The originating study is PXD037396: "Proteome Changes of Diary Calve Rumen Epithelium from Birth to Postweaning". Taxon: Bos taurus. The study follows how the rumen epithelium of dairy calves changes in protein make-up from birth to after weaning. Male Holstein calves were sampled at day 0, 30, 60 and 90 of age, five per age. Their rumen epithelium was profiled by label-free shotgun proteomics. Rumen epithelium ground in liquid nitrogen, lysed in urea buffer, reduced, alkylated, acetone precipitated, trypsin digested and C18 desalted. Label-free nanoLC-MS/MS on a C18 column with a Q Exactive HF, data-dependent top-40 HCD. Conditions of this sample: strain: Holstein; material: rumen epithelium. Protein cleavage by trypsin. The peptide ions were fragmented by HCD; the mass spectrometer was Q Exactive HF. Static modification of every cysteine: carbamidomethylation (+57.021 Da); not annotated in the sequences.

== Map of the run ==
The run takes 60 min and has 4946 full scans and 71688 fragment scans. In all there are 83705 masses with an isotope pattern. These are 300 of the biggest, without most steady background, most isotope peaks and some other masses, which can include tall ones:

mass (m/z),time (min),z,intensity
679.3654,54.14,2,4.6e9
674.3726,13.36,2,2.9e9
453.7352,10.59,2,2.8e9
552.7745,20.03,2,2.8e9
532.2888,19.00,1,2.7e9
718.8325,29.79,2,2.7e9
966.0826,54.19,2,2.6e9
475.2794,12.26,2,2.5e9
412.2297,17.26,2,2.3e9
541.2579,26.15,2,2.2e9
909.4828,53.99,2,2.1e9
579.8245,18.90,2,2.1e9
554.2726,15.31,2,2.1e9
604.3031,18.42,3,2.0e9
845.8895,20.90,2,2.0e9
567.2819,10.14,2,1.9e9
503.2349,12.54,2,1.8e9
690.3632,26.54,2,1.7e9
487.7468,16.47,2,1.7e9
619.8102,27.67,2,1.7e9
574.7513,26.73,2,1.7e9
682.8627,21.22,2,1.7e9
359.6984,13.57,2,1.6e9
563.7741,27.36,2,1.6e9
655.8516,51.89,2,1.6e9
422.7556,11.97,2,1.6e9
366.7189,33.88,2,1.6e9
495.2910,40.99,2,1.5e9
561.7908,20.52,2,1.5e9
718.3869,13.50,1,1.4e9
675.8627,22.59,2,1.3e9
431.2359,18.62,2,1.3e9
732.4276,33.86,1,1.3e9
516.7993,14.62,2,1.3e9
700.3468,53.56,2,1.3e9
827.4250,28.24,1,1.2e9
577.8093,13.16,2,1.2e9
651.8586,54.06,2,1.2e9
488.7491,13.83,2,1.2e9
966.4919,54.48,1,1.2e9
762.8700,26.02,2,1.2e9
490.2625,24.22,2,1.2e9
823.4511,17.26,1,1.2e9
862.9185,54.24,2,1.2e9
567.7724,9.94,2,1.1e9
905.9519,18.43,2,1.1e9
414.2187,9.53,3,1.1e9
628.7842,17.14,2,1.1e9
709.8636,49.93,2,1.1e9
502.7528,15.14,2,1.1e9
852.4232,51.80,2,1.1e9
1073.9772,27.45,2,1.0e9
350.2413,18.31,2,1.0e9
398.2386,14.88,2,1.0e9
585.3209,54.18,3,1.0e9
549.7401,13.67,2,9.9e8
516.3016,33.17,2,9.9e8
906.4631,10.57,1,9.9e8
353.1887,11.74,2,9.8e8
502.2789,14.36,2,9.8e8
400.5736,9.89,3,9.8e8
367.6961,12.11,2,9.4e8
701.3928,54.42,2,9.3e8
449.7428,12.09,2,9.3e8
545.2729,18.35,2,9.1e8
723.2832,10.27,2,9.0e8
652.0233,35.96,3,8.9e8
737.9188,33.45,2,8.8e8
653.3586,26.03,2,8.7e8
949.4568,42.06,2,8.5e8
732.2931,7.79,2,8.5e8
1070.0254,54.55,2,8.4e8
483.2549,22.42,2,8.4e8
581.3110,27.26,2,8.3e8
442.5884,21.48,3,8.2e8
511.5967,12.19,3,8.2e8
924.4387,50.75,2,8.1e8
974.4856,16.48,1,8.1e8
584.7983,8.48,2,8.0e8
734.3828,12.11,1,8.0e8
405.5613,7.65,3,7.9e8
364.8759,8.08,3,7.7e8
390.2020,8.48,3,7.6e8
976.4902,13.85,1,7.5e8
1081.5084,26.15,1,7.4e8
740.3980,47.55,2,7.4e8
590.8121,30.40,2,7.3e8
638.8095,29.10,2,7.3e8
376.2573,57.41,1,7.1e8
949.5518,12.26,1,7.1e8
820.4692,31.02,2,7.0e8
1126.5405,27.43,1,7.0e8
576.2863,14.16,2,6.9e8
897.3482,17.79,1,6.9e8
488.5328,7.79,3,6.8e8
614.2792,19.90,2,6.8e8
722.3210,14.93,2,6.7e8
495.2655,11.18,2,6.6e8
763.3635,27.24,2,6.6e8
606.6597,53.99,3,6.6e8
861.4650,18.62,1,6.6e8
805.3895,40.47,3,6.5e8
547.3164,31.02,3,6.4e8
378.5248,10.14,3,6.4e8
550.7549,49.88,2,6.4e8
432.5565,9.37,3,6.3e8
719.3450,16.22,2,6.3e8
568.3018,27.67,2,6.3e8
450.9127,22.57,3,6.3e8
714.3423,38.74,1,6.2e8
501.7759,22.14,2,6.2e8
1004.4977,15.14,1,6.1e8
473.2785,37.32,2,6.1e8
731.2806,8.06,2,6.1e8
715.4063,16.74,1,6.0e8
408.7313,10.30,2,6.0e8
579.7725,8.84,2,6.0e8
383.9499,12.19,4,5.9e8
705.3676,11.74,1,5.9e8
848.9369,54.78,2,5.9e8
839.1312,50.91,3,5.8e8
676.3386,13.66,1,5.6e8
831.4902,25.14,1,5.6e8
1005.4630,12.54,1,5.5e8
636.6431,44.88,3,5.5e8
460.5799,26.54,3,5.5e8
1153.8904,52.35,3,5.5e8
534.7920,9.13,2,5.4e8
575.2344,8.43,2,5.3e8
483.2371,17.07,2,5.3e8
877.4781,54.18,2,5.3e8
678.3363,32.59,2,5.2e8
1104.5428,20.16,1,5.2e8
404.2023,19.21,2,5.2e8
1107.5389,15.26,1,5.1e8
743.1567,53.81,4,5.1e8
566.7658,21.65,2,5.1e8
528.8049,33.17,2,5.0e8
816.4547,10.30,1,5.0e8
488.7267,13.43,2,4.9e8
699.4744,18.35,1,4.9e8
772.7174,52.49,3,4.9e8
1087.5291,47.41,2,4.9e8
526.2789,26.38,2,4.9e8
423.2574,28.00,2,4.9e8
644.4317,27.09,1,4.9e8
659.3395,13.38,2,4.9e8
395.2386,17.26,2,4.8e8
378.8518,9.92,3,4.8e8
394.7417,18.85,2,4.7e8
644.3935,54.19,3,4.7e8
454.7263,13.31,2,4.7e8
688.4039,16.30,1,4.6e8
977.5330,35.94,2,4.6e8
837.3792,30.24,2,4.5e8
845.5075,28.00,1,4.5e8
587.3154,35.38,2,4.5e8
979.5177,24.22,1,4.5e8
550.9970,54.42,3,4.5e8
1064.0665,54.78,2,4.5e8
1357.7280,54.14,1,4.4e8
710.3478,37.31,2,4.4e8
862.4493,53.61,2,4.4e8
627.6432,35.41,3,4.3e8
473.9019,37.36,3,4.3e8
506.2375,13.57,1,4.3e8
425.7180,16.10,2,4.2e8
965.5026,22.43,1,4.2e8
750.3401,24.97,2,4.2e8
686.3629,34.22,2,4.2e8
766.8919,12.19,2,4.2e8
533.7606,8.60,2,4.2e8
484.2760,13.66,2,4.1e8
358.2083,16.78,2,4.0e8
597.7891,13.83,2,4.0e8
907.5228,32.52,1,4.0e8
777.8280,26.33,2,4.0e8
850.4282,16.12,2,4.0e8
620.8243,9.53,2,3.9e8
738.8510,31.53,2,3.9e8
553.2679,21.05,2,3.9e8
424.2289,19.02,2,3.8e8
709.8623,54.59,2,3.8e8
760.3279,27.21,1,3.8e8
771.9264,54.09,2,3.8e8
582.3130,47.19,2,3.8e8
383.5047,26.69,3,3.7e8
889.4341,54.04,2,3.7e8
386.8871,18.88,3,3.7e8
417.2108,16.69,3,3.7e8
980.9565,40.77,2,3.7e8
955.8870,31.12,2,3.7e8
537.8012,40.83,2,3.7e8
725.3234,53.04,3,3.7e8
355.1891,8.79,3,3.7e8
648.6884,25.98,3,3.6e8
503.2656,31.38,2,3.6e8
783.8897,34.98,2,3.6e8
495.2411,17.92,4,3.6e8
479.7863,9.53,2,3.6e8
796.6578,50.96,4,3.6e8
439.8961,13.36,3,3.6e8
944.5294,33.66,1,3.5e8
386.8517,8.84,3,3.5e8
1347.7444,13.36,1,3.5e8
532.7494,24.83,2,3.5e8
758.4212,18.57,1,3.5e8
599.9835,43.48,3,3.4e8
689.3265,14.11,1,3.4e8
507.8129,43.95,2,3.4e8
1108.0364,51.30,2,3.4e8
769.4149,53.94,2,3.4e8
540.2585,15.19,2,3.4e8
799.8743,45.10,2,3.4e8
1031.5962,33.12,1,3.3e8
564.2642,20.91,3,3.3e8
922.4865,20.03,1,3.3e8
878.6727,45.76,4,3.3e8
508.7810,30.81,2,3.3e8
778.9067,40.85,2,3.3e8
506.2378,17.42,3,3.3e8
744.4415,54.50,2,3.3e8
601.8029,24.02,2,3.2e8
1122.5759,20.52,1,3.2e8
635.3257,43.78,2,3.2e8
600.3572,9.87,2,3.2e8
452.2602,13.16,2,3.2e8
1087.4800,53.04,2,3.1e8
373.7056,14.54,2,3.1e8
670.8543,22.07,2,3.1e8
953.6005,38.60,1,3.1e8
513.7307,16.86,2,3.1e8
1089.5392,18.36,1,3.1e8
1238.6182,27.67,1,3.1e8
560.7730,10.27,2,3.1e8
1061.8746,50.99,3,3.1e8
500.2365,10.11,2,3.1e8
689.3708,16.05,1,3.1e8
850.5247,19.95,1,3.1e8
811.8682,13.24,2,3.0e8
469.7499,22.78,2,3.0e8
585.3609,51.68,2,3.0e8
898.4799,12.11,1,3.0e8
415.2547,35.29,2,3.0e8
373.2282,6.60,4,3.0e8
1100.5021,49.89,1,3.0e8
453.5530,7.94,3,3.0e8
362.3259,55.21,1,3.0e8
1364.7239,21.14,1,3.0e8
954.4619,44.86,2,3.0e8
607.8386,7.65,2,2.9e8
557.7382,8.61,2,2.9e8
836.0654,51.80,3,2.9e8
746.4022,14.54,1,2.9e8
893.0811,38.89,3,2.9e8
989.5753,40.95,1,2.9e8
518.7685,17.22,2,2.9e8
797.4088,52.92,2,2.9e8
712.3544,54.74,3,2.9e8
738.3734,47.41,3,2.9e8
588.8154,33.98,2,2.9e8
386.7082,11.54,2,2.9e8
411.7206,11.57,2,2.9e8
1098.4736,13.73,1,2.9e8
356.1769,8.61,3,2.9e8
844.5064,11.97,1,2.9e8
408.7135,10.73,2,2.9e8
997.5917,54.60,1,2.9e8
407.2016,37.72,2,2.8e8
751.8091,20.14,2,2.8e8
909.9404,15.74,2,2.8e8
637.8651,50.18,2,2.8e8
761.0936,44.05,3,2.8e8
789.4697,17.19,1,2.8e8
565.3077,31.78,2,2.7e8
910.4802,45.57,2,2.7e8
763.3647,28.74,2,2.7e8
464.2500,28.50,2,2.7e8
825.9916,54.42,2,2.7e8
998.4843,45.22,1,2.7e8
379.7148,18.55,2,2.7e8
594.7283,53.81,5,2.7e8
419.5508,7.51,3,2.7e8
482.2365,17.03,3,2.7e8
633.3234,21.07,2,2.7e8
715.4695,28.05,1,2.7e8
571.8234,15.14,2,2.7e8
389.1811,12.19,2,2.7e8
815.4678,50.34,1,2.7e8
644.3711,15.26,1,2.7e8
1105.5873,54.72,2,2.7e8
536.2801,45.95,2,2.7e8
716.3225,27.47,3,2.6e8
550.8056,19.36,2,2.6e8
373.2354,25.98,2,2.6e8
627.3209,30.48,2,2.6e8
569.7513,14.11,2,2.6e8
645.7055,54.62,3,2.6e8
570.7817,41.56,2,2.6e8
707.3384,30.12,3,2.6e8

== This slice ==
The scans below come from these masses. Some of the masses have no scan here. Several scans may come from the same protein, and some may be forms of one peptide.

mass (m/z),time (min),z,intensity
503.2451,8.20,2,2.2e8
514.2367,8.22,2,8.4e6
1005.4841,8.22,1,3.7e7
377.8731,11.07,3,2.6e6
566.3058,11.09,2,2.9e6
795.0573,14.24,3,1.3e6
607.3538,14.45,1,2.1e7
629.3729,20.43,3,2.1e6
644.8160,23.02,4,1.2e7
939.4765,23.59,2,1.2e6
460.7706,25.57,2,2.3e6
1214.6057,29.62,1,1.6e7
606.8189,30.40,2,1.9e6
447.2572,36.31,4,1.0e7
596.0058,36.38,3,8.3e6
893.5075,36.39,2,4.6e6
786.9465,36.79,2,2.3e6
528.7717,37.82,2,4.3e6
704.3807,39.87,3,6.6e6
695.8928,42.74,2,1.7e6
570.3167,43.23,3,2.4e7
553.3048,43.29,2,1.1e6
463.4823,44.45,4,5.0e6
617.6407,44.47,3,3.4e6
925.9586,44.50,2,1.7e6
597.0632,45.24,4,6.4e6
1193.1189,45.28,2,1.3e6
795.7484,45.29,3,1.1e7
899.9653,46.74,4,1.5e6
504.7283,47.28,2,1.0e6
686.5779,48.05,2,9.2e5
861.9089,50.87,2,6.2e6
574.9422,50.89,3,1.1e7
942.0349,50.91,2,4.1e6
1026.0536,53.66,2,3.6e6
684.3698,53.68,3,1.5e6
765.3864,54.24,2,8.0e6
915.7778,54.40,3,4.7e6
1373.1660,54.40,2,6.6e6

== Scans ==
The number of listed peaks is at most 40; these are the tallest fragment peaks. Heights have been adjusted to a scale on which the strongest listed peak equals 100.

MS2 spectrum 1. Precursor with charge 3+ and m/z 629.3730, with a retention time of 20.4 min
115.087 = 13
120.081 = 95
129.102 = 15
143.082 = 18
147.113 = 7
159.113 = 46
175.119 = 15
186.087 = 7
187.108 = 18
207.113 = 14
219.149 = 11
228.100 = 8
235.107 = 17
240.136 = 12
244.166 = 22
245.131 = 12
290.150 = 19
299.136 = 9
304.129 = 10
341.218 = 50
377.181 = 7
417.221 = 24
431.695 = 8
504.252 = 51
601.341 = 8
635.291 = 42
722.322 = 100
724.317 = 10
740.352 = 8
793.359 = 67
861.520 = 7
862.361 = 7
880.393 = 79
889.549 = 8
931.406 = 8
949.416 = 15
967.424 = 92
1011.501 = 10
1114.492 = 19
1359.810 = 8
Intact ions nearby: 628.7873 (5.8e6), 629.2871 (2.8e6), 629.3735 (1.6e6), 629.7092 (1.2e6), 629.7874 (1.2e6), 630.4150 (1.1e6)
Marked peaks: y1-H2O+ = 129.102 | y1+ = 147.113 | a2+ = 159.113 | b2+ = 187.108 | y2+ = 244.166 | y3+ = 341.218 | y9+ = 889.549
ID: SVLEQKPSKPAAPLVPPK
Conf.: 0.90
From: CD2-associated protein (CD2AP, A0A3Q1N369)
Apparently also in the isolation window: AAFSSASMSGGAGR/2 at m/z 628.79, with b2+ = 143.082 | y1+ = 175.119 | b3+ = 290.150 | b4+ = 377.181 | y5+ = 417.221 | y6+ = 504.252 | y7+ = 635.291 | y8+ = 722.322 | y9+ = 793.359 | y10+ = 880.393 | y11+ = 967.424 | y12+ = 1114.492

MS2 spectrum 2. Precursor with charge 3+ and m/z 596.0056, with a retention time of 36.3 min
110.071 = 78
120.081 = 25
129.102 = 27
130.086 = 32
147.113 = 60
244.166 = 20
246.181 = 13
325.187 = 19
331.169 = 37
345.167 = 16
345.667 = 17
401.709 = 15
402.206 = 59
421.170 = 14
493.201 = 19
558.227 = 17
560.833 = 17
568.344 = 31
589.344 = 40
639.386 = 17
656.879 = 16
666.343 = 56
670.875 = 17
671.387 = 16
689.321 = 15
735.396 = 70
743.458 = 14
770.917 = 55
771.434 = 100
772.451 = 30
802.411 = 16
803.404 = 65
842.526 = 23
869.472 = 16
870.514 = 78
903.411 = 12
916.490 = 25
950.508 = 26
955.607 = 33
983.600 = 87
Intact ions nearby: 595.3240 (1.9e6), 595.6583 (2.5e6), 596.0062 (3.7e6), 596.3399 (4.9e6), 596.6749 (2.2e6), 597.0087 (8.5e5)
Marked peaks: Imm-H = 110.071 | Imm-F = 120.081 | y1-H2O+ = 129.102 | y1-NH3+ = 130.086 | y1+ = 147.113 | y2+ = 246.181 | y7++ = 402.206 | internal GYEA = 421.170 | b10++ = 560.833 | b11++ = 589.344 | y6+ = 666.343 | b12++ = 670.875 | b13++ = 735.396 | b14++ = 770.917 | y7+ = 803.404 | a8+ = 842.526 | b8+ = 870.514 | y8+ = 916.490 | a9+ = 955.607 | b9+ = 983.600
ID: FGLRPTVVLHGYEAVK
Conf.: 0.99
From: unspecific monooxygenase (CYP2C90, A0AAA9TR99)

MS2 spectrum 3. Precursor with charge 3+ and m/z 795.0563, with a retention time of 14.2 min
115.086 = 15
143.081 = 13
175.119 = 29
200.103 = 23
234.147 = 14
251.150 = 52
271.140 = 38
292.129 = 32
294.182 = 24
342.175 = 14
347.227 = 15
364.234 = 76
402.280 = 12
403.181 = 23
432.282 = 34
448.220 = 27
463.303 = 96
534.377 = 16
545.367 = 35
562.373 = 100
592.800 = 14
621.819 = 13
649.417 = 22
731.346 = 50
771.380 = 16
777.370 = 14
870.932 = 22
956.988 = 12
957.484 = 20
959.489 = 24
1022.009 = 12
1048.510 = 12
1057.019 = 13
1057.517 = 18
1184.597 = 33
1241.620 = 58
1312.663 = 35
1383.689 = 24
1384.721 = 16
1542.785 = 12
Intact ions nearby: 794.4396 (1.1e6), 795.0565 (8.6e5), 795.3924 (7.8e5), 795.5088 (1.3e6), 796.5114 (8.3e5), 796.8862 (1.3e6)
Marked peaks: a2+ = 115.086 | b2+ = 143.081 | y1+ = 175.119 | internal AAG = 200.103 | b3+ = 271.140 | b4+ = 342.175 | y3+ = 402.280 | y10++ = 592.800 | y15++ = 771.380 | y17++ = 870.932 | y19++ = 956.988 | y19++ M+1 = 957.484 | y8+ = 959.489 | y21-NH3++ = 1048.510 | y21++ = 1057.019 | y21++ M+1 = 1057.517 | y10+ = 1184.597 | y11+ = 1241.620 | y12+ = 1312.663 | y13+ = 1383.689
ID: AAQAETAAQSAAAGPQGQEQDVKR
Conf.: 0.99
From: Sedoheptulokinase (CARKL, Q1JPE3)

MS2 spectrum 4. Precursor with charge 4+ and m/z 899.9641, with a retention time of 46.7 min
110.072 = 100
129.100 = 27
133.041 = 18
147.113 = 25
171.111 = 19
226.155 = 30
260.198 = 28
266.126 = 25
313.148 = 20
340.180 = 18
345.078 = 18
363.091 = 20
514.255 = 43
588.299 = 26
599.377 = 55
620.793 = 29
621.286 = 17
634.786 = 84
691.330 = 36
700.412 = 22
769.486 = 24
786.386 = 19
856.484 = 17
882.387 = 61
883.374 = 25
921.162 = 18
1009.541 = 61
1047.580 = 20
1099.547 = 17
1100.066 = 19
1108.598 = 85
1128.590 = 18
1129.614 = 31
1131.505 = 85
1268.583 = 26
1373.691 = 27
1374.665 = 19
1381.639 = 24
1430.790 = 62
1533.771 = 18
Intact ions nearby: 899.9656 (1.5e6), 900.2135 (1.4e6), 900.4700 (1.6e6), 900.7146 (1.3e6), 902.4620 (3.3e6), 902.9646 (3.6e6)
Marked peaks: Imm-H = 110.072 | y1-H2O+ = 129.100 | Imm-C(cam) = 133.041 | y1+ = 147.113 | internal PK = 226.155 | y2+ = 260.198 | internal PNT = 313.148 | b3+ = 363.091 | internal PSSTSK = 588.299 | y5+ = 599.377 | b11++ = 634.786 | b12++ = 691.330 | y6+ = 700.412 | y19++ = 1009.541 | y21-NH3++ = 1100.066 | y21++ = 1108.598 | b10+ = 1131.505 | b11+ = 1268.583 | b12+ = 1381.639 | y13+ = 1430.790
ID: DSCYSPKPPVHLPTPSSTSKPNTASFLTPLEIK
Conf.: 0.90
From: CD2-associated protein (CD2AP, A0A3Q1N369)

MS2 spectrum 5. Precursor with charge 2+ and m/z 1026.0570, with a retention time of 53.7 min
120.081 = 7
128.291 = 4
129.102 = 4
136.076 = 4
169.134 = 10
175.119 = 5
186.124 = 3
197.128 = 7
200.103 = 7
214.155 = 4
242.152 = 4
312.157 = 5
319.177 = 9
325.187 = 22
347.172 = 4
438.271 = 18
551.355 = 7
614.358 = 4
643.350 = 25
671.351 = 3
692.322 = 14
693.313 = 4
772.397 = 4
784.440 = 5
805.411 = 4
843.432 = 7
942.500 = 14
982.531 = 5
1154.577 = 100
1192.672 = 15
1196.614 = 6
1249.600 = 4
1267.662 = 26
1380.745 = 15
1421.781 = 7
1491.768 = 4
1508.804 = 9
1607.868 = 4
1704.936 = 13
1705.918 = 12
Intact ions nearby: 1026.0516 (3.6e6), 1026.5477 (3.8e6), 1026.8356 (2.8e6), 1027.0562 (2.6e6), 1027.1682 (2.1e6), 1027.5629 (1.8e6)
Marked peaks: Imm-F = 120.081 | internal PV-CO = 169.134 | y1+ = 175.119 | internal PV = 197.128 | b3+ = 200.103 | internal QL-CO = 214.155 | internal QL = 242.152 | internal PDV = 312.157 | a4+ = 319.177 | internal PVQ = 325.187 | b4+ = 347.172 | internal PVQL = 438.271 | internal PVQLL = 551.355 | y7+ = 643.350 | b7+ = 671.351 | y8+ = 772.397 | b8+ = 784.440 | y9+ = 843.432 | y10+ = 942.500 | y12+ = 1154.577 | y13+ = 1267.662 | y14+ = 1380.745 | y15-NH3+ = 1491.768 | y15+ = 1508.804 | y16+ = 1607.868 | y17+ = 1704.936
ID: AAGFPVQLLPDVAEPGSVAGR
Conf.: 0.90
From: Sedoheptulokinase (CARKL, Q1JPE3)

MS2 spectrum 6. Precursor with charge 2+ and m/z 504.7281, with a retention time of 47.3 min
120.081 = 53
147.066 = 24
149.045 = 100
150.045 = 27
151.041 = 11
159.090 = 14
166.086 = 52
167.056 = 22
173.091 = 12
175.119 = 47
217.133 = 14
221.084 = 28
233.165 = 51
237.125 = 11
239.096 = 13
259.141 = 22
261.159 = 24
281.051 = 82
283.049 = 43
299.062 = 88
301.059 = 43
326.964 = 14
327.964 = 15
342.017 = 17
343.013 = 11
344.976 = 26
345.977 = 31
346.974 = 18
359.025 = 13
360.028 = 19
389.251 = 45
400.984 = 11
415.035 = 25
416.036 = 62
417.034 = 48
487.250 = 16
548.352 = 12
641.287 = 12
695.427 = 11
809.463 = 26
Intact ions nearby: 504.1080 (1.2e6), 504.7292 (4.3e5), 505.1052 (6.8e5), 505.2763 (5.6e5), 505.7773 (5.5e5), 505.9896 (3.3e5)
Marked peaks: Imm-F = 120.081 | y1+ = 166.086 | y2+ = 237.125 | b5+ = 641.287
ID: KSDYFMAF
Conf.: 0.55
From: unspecific monooxygenase (CYP2C90, A0AAA9TR99), if the peptide is right

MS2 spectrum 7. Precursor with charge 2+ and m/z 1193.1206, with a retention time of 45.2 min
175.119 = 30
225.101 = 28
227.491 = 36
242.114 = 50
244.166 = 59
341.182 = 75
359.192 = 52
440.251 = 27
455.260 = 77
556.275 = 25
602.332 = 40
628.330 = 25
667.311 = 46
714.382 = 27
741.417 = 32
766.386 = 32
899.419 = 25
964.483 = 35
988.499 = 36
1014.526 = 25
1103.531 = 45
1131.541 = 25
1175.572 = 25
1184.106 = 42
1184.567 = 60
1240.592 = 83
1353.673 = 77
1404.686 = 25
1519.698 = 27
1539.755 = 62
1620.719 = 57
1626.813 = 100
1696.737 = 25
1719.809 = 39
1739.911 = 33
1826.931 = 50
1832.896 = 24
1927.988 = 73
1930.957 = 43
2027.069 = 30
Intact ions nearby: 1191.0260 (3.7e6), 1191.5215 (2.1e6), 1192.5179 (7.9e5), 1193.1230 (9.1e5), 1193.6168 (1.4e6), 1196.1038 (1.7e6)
Marked peaks: b3-H2O+ = 242.114 | y2+ = 244.166 | b4-H2O+ = 341.182 | b4+ = 359.192 | b5-H2O+ = 440.251 | y4+ = 455.260 | y5+ = 602.332 | b7-H2O+ = 628.330 | b8-H2O+ = 741.417 | y17++ = 964.483 | y8+ = 988.499 | b19++ = 1014.526 | y9+ = 1103.531 | parent-H2O++ = 1184.106 | y10+ = 1240.592 | y11+ = 1353.673 | y13+ = 1539.755 | y14+ = 1626.813 | y15+ = 1739.911 | y16+ = 1826.931 | y17+ = 1927.988 | b18+ = 1930.957 | y18+ = 2027.069
ID: GTTVVTSLSSVLHDEKEFPNPK
Conf.: 0.99
From: unspecific monooxygenase (CYP2C90, A0AAA9TR99)

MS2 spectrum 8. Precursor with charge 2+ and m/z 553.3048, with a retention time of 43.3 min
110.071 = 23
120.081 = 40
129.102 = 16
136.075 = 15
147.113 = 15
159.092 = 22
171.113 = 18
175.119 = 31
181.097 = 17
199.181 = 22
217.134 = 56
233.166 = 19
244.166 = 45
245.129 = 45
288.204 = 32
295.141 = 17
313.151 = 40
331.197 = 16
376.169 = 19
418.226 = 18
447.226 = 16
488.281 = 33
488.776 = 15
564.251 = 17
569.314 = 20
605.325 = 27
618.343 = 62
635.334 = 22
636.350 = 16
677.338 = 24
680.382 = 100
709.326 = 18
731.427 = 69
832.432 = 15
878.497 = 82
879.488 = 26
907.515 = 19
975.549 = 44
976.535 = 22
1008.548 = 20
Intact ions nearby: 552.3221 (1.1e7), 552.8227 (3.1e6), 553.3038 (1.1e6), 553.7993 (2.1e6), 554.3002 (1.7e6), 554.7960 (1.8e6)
Marked peaks: Imm-H = 110.071 | a2+ = 171.113 | y1+ = 175.119 | b2-H2O+ = 181.097 | b3-H2O+ = 295.141 | b3+ = 313.151 | y6+ = 680.382 | y8+ = 907.515 | y9+ = 1008.548
ID: PTNLPHAVTR
Conf.: 0.99
From: unspecific monooxygenase (CYP2C90, A0AAA9TR99)

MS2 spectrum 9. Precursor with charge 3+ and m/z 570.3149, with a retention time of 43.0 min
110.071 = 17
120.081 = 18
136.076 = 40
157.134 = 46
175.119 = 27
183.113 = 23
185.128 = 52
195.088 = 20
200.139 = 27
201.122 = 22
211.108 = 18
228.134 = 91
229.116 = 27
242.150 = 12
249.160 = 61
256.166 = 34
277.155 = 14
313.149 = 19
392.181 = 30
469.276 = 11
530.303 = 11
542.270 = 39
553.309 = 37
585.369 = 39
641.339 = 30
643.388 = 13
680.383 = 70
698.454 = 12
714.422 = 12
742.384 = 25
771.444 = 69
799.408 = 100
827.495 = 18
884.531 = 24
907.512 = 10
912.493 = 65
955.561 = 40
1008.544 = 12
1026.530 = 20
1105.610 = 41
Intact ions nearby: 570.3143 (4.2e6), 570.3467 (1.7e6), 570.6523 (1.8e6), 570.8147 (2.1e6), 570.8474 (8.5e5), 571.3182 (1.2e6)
Relative to scan 8, this peptide measures about 603.33 Da heavier. Shared peaks include scan 8's y1+, y6+ and y8+.
Marked peaks: Imm-H = 110.071 | Imm-Y = 136.076 | y1+ = 175.119 | a2+ = 249.160 | b2+ = 277.155 | internal PTN = 313.149 | b3+ = 392.181 | y10++ = 553.309 | y6+ = 680.383 | y8+ = 907.512 | y10+ = 1105.610
ID: YIDLVPTNLPHAVTR
Conf.: 0.99
From: unspecific monooxygenase (CYP2C90, A0AAA9TR99)

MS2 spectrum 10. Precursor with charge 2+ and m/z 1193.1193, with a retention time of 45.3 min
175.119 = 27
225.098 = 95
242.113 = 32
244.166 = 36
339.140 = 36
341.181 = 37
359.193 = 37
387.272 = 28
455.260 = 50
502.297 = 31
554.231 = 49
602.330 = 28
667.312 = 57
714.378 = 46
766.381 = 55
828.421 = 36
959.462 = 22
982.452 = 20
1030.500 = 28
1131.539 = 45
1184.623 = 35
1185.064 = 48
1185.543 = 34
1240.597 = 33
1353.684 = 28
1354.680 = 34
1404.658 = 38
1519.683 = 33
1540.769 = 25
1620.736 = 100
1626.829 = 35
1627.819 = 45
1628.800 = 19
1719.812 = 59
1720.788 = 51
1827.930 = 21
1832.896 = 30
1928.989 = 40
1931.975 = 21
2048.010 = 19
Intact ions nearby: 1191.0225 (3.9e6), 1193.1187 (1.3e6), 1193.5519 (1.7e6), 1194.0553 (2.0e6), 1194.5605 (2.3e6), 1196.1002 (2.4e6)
Same precursor as scan 7 and at about the same time. Shared peaks include that scan's b4+, y2+, y4+, y5+, y10+ and y11+.
Marked peaks: b3-H2O+ = 242.113 | y2+ = 244.166 | b4-H2O+ = 341.181 | b4+ = 359.193 | y4+ = 455.260 | y5+ = 602.330 | y10+ = 1240.597 | y11+ = 1353.684 | y11+ M+1 = 1354.680
ID: GTTVVTSLSSVLHDEKEFPNPK
Conf.: 0.90
From: unspecific monooxygenase (CYP2C90, A0AAA9TR99)

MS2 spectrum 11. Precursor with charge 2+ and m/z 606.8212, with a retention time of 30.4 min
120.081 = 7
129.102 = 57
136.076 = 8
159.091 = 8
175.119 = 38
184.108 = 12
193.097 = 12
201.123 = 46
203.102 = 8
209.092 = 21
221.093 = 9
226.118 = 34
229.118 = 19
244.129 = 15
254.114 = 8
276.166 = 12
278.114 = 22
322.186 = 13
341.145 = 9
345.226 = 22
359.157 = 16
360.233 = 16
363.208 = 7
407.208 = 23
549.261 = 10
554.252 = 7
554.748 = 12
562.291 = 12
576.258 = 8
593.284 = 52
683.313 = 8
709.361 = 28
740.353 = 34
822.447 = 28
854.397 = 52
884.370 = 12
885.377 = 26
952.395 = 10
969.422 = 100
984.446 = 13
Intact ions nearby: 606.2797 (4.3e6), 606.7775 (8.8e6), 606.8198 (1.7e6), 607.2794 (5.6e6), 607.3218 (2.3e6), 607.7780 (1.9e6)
Marked peaks: Imm-F = 120.081 | Imm-Y = 136.076 | y1+ = 175.119 | a2+ = 193.097 | b2+ = 221.093 | b3+ = 278.114 | y3+ = 360.233 | y5+ = 562.291 | y6+ = 709.361 | y7+ = 822.447
ID: GYGIIFSN(deam)GKR
Conf.: 0.98
From: unspecific monooxygenase (CYP2C90, A0AAA9TR99)

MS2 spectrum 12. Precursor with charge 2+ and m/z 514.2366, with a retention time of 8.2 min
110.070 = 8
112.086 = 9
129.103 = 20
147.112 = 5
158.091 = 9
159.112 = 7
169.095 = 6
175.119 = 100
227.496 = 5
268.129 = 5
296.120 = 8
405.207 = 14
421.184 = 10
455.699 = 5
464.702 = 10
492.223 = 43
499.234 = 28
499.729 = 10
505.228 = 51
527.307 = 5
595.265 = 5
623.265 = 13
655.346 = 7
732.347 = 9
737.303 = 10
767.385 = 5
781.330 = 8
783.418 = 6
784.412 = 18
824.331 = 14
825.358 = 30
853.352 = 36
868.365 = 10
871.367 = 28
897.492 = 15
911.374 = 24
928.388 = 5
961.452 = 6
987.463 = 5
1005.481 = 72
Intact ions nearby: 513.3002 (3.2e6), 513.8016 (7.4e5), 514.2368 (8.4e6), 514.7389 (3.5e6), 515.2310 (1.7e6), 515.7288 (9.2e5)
Marked peaks: no ion series assigned
ID: unassigned

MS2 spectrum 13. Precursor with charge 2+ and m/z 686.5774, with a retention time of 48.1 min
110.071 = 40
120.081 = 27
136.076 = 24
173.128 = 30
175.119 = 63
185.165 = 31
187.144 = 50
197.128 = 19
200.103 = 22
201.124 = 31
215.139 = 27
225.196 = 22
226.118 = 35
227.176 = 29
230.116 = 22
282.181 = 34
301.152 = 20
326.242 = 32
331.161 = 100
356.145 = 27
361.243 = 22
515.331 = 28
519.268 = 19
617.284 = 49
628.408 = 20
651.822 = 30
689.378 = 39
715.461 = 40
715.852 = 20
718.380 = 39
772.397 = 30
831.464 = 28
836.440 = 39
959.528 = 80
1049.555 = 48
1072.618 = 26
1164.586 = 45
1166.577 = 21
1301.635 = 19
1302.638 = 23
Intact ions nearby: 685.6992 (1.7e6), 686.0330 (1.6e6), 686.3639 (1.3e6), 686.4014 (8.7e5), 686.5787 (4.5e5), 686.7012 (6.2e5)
Marked peaks: no ion series assigned
ID: unassigned

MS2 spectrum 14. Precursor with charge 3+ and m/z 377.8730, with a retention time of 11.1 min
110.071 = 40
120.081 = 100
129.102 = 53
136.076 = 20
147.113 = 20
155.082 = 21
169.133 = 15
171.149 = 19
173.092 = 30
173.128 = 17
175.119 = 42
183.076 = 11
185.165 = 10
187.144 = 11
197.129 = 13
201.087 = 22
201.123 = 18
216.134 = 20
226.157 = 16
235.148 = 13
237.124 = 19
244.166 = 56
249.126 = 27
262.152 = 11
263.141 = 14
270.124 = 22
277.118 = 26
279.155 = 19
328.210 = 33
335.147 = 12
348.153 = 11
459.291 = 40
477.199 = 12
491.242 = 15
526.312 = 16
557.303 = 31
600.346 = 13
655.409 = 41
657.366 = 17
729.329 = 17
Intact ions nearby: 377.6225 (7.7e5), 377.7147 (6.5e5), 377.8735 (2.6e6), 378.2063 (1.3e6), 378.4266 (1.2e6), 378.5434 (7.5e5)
Marked peaks: Imm-F = 120.081 | y1-H2O+ = 129.102 | y1+ = 147.113 | y2-H2O+ = 226.157 | y2+ = 244.166 | a2+ = 249.126 | b2+ = 277.118 | y6++ = 328.210 | b3+ = 348.153 | y4+ = 459.291 | b4+ = 477.199 | y6+ = 655.409
ID: FEAEPVSKPK
Conf.: 0.99
From: CD2-associated protein (CD2AP, A0A3Q1N369)

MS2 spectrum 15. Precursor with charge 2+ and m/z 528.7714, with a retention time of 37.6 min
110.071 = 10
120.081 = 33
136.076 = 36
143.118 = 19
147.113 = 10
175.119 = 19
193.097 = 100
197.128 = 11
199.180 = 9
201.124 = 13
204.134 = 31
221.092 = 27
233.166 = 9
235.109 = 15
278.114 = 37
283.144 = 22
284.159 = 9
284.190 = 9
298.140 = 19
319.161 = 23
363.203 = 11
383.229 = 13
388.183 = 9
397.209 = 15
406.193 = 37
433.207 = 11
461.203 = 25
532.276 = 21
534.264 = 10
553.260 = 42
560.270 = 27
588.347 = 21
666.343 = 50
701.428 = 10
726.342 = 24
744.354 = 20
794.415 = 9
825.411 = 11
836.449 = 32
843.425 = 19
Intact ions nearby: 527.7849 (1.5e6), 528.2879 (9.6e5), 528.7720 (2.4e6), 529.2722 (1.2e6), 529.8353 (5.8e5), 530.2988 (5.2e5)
Compared with scan 11, this peptide measures about 156.10 Da lighter. The peaks in common include scan 11's b2+ and b3+. Moved by the same mass: scan 11's y3+ to 204.134 (y2+ here), y5+ to 406.193 (y4+ here), y6+ to 553.260 (y5+ here), y7+ to 666.343 (y6+ here).
Marked peaks: Imm-F = 120.081 | Imm-Y = 136.076 | y1+ = 147.113 | a2+ = 193.097 | y2+ = 204.134 | b2+ = 221.092 | internal FS = 235.109 | b3+ = 278.114 | y3+ = 319.161 | y4-H2O+ = 388.183 | y4+ = 406.193 | y5+ = 553.260 | y6+ = 666.343 | y8+ = 836.449
ID: GYGIIFSN(deam)GK
Conf.: 0.99
From: unspecific monooxygenase (CYP2C90, A0AAA9TR99)

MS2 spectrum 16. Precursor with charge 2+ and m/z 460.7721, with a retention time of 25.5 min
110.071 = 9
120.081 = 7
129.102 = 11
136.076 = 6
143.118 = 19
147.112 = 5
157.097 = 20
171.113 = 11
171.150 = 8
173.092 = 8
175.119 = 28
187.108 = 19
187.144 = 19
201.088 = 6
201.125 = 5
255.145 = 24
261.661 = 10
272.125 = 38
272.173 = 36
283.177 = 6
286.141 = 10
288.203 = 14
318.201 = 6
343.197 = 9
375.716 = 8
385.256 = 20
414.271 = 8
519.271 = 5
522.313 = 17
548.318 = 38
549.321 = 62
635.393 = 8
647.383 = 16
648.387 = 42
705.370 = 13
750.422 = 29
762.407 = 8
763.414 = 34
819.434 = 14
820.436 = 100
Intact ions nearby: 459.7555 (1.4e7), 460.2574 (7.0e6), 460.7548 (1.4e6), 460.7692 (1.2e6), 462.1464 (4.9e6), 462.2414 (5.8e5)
Marked peaks: Imm-H = 110.071 | a2+ = 143.118 | b2+ = 171.113 | y1+ = 175.119 | y2-NH3+ = 255.145 | y4++ = 261.661 | y2+ = 272.173 | b3+ = 286.141 | y5++ = 318.201 | y6++ = 375.716 | y3+ = 385.256 | y4+ = 522.313 | y5+ = 635.393 | y6+ = 750.422
ID: AVDLHLPR
Conf.: 0.99
From: Serpin family B member 13 (SERPINB13, E1BIP8)

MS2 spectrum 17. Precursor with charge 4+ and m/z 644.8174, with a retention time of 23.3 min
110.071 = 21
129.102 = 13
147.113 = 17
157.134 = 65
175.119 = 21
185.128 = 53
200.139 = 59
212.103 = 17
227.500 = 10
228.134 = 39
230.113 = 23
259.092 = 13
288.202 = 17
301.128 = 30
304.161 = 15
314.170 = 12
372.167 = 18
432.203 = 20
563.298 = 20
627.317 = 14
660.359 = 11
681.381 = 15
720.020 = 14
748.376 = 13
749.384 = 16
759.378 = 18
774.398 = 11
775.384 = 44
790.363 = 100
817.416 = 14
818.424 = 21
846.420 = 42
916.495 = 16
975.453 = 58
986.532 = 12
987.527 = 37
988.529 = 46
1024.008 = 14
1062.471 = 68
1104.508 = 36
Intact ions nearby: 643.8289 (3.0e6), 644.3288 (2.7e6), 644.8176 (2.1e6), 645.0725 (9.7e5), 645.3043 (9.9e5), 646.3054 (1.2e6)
Marked peaks: Imm-H = 110.071 | y1+ = 175.119 | b3-H2O+ = 212.103 | b3+ = 230.113 | y5+ = 681.381 | y18+++ = 759.378 | y12++ = 774.398 | y16++ = 1024.008
ID: GATATQEQELEKTEEIHHQLQR
Conf.: 0.90
From: Serpin family B member 13 (SERPINB13, E1BIP8)

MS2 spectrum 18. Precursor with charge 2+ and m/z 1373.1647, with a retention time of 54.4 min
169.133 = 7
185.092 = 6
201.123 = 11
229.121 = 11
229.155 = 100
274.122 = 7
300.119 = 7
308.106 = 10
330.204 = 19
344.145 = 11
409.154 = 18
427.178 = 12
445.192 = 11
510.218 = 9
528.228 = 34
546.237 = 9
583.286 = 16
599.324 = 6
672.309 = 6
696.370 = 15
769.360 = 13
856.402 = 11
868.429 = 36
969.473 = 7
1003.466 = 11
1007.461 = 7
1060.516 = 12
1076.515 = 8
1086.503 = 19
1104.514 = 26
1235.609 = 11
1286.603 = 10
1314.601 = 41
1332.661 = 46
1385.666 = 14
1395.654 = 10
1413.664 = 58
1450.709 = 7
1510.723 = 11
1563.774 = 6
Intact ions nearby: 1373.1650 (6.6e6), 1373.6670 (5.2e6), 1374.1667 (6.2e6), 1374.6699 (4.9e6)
Marked peaks: a2+ = 201.123 | b2+ = 229.121 | y2+ = 229.155 | internal LC = 274.122 | internal CF = 308.106 | y3+ = 330.204 | b3+ = 344.145 | internal CFT = 409.154 | b4-H2O+ = 427.178 | b4+ = 445.192 | b5-H2O+ = 528.228 | b5+ = 546.237 | internal PPPYQ = 583.286 | internal PPPYQL = 696.370 | y10+ = 1235.609 | a13+ = 1286.603 | b13+ = 1314.601 | y11+ = 1332.661 | a14+ = 1385.666 | b14-H2O+ = 1395.654 | b14+ = 1413.664 | b15+ = 1510.723
ID: DLDTTPVSSGFGHVPPPYQLCFTPL
Conf.: 0.90
From: unspecific monooxygenase (CYP2C90, A0AAA9TR99)

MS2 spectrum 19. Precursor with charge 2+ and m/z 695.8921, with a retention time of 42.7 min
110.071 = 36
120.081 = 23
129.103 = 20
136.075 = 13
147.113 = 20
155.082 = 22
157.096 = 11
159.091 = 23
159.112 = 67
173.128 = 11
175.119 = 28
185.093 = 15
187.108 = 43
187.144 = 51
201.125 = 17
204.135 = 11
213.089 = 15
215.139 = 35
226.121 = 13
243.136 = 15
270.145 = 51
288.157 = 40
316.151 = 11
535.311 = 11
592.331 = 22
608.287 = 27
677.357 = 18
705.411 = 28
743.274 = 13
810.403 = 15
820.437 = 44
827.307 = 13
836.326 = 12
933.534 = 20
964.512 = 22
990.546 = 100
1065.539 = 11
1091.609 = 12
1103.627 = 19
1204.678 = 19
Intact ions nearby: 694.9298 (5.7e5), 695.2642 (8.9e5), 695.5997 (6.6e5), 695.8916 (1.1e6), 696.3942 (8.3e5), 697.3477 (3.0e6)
Marked peaks: y1-H2O+ = 129.103 | y1+ = 147.113 | a2+ = 159.112 | internal VT-CO = 173.128 | b2+ = 187.108 | internal TL-CO = 187.144 | internal VT = 201.125 | internal TL = 215.139 | b3-H2O+ = 270.145 | b3+ = 288.157 | y5+ = 535.311 | y6+ = 592.331 | y7+ = 705.411 | y8+ = 820.437 | y9+ = 933.534 | y10+ = 990.546 | y11+ = 1103.627 | y12+ = 1204.678
ID: SVTLGIDLGTTSVK
Conf.: 0.99
From: Sedoheptulokinase (CARKL, Q1JPE3)

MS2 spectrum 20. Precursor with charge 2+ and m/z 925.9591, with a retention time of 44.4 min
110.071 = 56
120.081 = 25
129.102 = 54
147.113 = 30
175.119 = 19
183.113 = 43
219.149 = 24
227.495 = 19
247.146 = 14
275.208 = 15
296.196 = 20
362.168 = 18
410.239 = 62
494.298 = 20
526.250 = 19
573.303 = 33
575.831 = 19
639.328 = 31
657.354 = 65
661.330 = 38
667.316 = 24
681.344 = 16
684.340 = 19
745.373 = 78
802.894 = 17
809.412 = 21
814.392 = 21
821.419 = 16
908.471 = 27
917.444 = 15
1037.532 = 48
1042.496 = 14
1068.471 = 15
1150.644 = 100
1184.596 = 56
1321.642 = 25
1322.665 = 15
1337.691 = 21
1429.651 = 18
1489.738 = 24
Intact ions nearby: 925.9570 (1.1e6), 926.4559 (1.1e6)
Marked peaks: Imm-H = 110.071 | Imm-F = 120.081 | y1-H2O+ = 129.102 | y1+ = 147.113 | a2+ = 219.149 | b2+ = 247.146 | y2+ = 275.208 | b3+ = 362.168 | a6+ = 639.328 | y11++ = 661.330 | b6+ = 667.316 | y13++ = 745.373 | y14++ = 802.894 | y7+ = 809.412 | b7+ = 814.392 | parent-NH3++ = 917.444 | y9+ = 1037.532 | b9+ = 1042.496 | y10+ = 1184.596 | y11+ = 1321.642 | b13+ = 1429.651 | y13+ = 1489.738
ID: VFDPAHFLDESGNFKK
Conf.: 0.99
From: unspecific monooxygenase (CYP2C90, A0AAA9TR99)

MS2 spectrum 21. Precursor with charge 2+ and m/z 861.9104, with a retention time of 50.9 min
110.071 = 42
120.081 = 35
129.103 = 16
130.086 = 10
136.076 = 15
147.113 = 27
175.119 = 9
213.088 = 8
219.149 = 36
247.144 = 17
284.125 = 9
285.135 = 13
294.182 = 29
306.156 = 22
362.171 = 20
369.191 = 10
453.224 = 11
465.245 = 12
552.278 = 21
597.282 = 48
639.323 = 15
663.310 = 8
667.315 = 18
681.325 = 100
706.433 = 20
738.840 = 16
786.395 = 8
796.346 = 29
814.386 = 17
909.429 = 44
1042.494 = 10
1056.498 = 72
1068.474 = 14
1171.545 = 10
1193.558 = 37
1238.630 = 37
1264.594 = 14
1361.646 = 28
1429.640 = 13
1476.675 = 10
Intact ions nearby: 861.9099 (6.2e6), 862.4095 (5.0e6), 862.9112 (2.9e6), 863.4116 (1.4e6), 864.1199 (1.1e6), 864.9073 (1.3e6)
Against scan 20, this peptide measures about 128.10 Da lighter. Shared peaks include that scan's b2+, b3+, b6+, b7+, b9+, b13+ and y1+. Shifted by that mass, divided by the ion's charge: that scan's y7+ to 681.325 (y6+ here), y9+ to 909.429 (y8+ here), y10+ to 1056.498 (y9+ here), y11+ to 1193.558 (y10+ here), y11++ to 597.282 (y10++ here).
Marked peaks: Imm-H = 110.071 | Imm-F = 120.081 | y1-H2O+ = 129.103 | y1-NH3+ = 130.086 | y1+ = 147.113 | internal DP = 213.088 | a2+ = 219.149 | b2+ = 247.144 | internal DPA = 284.125 | internal HF = 285.135 | y2+ = 294.182 | internal PAH = 306.156 | b3+ = 362.171 | internal PAHF = 453.224 | y4+ = 465.245 | y5+ = 552.278 | y10++ = 597.282 | a6+ = 639.323 | y6-H2O+ = 663.310 | b6+ = 667.315 | y6+ = 681.325 | y13++ = 738.840 | a7+ = 786.395 | y7+ = 796.346 | b7+ = 814.386 | y8+ = 909.429 | b9+ = 1042.494 | y9+ = 1056.498 | b10+ = 1171.545 | y10+ = 1193.558 | y11+ = 1264.594 | y12+ = 1361.646 | b13+ = 1429.640 | y13+ = 1476.675
ID: VFDPAHFLDESGNFK
Conf.: 0.99
From: unspecific monooxygenase (CYP2C90, A0AAA9TR99)

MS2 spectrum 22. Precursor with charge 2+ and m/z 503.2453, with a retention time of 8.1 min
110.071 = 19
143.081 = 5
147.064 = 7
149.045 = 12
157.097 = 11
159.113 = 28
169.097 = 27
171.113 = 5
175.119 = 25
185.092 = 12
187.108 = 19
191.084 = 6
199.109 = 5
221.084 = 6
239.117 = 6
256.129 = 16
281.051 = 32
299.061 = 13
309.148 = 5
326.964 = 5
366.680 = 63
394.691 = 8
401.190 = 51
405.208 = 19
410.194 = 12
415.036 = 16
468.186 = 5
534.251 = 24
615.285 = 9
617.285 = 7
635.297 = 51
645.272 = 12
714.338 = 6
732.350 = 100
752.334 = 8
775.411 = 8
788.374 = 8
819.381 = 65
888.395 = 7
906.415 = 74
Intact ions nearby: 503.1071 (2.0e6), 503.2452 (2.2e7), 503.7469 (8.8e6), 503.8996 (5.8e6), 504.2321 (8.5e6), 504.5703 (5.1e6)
Marked peaks: internal SP-CO = 157.097 | a2+ = 159.113 | b2-H2O+ = 169.097 | internal PT-CO = 171.113 | y1+ = 175.119 | internal SP = 185.092 | b2+ = 187.108 | internal PT = 199.109 | b3-H2O+ = 256.129 | y5-H2O++ = 309.148 | y6++ = 366.680 | y7-H2O++ = 401.190 | y3+ = 405.208 | y7++ = 410.194 | y4+ = 534.251 | y5-H2O+ = 617.285 | y5+ = 635.297 | y6-H2O+ = 714.338 | y6+ = 732.350 | y7+ = 819.381 | y8-H2O+ = 888.395 | y8+ = 906.415
ID: VSSPTETER
Conf.: 0.99
From: Protein S100 (S100A11, A0ABI0NLF3)

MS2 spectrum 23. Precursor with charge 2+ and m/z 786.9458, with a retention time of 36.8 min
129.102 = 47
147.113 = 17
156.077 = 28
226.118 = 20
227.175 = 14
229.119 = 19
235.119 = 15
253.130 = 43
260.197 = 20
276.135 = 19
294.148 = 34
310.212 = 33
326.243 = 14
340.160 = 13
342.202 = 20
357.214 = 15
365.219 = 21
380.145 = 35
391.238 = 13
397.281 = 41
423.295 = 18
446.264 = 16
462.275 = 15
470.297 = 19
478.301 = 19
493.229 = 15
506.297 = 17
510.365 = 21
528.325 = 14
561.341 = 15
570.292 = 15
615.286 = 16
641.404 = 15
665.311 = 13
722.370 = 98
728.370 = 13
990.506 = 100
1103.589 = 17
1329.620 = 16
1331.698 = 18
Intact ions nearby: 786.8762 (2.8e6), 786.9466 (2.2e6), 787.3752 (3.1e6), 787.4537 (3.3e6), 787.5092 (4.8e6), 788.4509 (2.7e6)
Marked peaks: y1-H2O+ = 129.102 | y1+ = 147.113 | y2+ = 260.197 | internal DLL = 342.202 | b3+ = 357.214 | b4+ = 470.297 | y10+ = 990.506 | y11+ = 1103.589 | y13+ = 1331.698
ID: IKDLLPDGSLSSSIK
Conf.: 0.90
From: Serpin family B member 13 (SERPINB13, E1BIP8)

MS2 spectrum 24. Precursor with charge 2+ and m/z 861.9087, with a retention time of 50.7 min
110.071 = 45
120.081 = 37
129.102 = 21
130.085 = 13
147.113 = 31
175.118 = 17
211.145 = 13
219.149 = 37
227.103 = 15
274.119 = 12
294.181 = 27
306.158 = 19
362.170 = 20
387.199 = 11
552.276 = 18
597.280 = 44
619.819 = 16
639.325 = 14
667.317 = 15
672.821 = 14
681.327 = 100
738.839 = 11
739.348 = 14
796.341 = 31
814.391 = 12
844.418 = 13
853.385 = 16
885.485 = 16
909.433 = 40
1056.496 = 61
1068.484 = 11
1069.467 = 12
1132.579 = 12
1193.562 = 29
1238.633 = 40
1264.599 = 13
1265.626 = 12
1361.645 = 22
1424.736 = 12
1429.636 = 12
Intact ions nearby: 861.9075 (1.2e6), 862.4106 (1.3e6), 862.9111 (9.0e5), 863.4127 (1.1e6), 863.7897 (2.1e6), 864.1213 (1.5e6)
Same precursor as scan 21 and at about the same time. Shared peaks include that scan's y7+, y8+, y9+, y10+, y10++, y11+, y12+ and y13++.
Marked peaks: Imm-H = 110.071 | Imm-F = 120.081 | y1-H2O+ = 129.102 | y1-NH3+ = 130.085 | y1+ = 147.113 | a2+ = 219.149 | y2+ = 294.181 | b3+ = 362.170 | y5+ = 552.276 | y10++ = 597.280 | a6+ = 639.325 | b6+ = 667.317 | y12-NH3++ = 672.821 | y6+ = 681.327 | y13++ = 738.839 | y7+ = 796.341 | b7+ = 814.391 | parent-NH3++ = 853.385 | y8+ = 909.433 | y9+ = 1056.496 | y10+ = 1193.562 | y11+ = 1264.599 | y12+ = 1361.645 | b13+ = 1429.636
ID: VFDPAHFLDESGNFK
Conf.: 0.99
From: unspecific monooxygenase (CYP2C90, A0AAA9TR99)

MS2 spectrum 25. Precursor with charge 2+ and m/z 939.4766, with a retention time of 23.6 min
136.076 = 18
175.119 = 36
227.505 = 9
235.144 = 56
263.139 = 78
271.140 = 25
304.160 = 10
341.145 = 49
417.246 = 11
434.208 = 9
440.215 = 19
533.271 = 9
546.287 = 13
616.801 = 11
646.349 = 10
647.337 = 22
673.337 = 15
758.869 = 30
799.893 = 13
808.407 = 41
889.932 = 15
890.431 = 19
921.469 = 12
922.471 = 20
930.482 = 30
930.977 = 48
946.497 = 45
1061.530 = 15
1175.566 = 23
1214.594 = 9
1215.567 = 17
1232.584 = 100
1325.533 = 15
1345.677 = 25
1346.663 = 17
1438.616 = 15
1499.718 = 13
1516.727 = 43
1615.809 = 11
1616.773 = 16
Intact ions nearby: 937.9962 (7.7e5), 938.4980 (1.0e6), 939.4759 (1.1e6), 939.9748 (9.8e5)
Marked peaks: Imm-Y = 136.076 | y1+ = 175.119 | a2+ = 235.144 | b2+ = 263.139 | internal VGN = 271.140 | y2+ = 304.160 | y3+ = 417.246 | b5+ = 533.271 | y4+ = 546.287 | y11++ = 616.801 | b6+ = 646.349 | y5+ = 647.337 | y12++ = 673.337 | y14++ = 758.869 | y15-NH3++ = 799.893 | y15++ = 808.407 | y16++ = 889.932 | y16++ M+1 = 890.431 | parent-H2O++ = 930.482 | parent-H2O++ M+1 = 930.977 | y8+ = 946.497 | y9+ = 1061.530 | y10+ = 1175.566 | b12-NH3+ = 1214.594 | y11-NH3+ = 1215.567 | y11+ = 1232.584 | y12+ = 1345.677 | y14-NH3+ = 1499.718 | y14+ = 1516.727 | y15+ = 1615.809
ID: VYVGNLGNN(deam)GNKTELER
Conf.: 0.99
From: Serine/arginine-rich splicing factor 3 (SRSF3, Q3SZR8)

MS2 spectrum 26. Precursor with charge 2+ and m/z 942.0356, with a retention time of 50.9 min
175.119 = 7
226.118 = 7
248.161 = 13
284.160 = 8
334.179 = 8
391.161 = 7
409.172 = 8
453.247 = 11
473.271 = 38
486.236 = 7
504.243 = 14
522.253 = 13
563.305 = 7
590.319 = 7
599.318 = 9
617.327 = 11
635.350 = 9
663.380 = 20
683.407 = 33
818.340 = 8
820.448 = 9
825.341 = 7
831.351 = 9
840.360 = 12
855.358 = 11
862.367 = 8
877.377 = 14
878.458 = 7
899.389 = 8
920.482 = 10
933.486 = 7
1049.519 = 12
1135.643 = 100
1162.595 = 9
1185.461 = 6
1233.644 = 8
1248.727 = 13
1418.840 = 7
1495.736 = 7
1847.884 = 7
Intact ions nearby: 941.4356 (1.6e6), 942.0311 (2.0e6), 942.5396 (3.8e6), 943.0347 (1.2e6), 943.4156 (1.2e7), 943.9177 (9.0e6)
Marked peaks: internal QP = 226.118 | y2+ = 248.161 | b3-H2O+ = 284.160 | internal STYG = 409.172 | internal PGGIQ = 453.247 | y4+ = 473.271 | b5-H2O+ = 504.243 | b5+ = 522.253 | b6-H2O+ = 617.327 | y6+ = 683.407 | y11+ = 1135.643 | y12+ = 1248.727 | y14+ = 1418.840
ID: ISTYGLLPGGIQPLPQTK
Conf.: 0.90
From: CD2-associated protein (CD2AP, A0A3Q1N369)

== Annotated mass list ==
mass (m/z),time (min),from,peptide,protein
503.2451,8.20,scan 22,VSSPTETER,S100A11
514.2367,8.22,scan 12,not assigned,-
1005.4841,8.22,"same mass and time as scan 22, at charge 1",VSSPTETER,S100A11
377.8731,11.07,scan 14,FEAEPVSKPK,CD2AP
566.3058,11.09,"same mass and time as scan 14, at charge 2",FEAEPVSKPK,CD2AP
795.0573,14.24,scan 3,AAQAETAAQSAAAGPQGQEQDVKR,CARKL
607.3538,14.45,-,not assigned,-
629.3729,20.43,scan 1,SVLEQKPSKPAAPLVPPK,CD2AP
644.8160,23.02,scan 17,GATATQEQELEKTEEIHHQLQR,SERPINB13
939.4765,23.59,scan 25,VYVGNLGNN(deam)GNKTELER,SRSF3
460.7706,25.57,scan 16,AVDLHLPR,SERPINB13
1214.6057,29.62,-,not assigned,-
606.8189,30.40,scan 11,GYGIIFSN(deam)GKR,CYP2C90
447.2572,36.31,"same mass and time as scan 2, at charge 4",FGLRPTVVLHGYEAVK,CYP2C90
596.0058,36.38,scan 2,FGLRPTVVLHGYEAVK,CYP2C90
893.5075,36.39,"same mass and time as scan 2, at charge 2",FGLRPTVVLHGYEAVK,CYP2C90
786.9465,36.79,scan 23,IKDLLPDGSLSSSIK,SERPINB13
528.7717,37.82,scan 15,GYGIIFSN(deam)GK,CYP2C90
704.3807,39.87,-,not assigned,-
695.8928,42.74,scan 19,SVTLGIDLGTTSVK,CARKL
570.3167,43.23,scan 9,YIDLVPTNLPHAVTR,CYP2C90
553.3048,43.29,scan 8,PTNLPHAVTR,CYP2C90
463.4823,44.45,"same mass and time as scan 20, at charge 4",VFDPAHFLDESGNFKK,CYP2C90
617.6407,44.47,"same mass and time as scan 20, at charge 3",VFDPAHFLDESGNFKK,CYP2C90
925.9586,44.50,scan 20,VFDPAHFLDESGNFKK,CYP2C90
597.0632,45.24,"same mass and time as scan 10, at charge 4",GTTVVTSLSSVLHDEKEFPNPK,CYP2C90
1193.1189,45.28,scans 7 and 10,GTTVVTSLSSVLHDEKEFPNPK,CYP2C90
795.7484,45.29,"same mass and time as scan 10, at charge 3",GTTVVTSLSSVLHDEKEFPNPK,CYP2C90
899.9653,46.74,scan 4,DSCYSPKPPVHLPTPSSTSKPNTASFLTPLEIK,CD2AP
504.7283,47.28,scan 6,KSDYFMAF (uncertain),"CYP2C90, if the peptide is right"
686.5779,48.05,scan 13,not assigned,-
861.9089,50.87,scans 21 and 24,VFDPAHFLDESGNFK,CYP2C90
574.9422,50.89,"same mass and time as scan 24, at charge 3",VFDPAHFLDESGNFK,CYP2C90
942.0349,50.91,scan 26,ISTYGLLPGGIQPLPQTK,CD2AP
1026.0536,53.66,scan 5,AAGFPVQLLPDVAEPGSVAGR,CARKL
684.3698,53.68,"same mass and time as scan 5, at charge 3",AAGFPVQLLPDVAEPGSVAGR,CARKL
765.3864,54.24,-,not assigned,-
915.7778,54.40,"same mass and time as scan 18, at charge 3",DLDTTPVSSGFGHVPPPYQLCFTPL,CYP2C90
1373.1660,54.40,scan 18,DLDTTPVSSGFGHVPPPYQLCFTPL,CYP2C90

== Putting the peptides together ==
- Scans 1, 4, 14 and 26: 4 peptides of CD2-associated protein (CD2AP, A0A3Q1N369). These scans cover residues 85-102, 376-393, 439-448 and 540-572 of its 637 residues.
- Scans 2, 7, 8, 9, 10, 11, 15, 18, 20, 21 and 24: 9 peptides of unspecific monooxygenase (CYP2C90, A0AAA9TR99). These scans cover residues 69-84, 109-119, 371-385, 397-434 and 479-503 of its 503 residues. Scan 6 may belong here too.
- Scans 3, 5 and 19: 3 peptides of Sedoheptulokinase (CARKL, Q1JPE3). These scans cover residues 5-18, 41-64 and 219-239 of its 478 residues.
- Scans 16, 17 and 23: 3 peptides of Serpin family B member 13 (SERPINB13, E1BIP8). These scans cover residues 68-89, 161-175 and 281-288 of its 384 residues.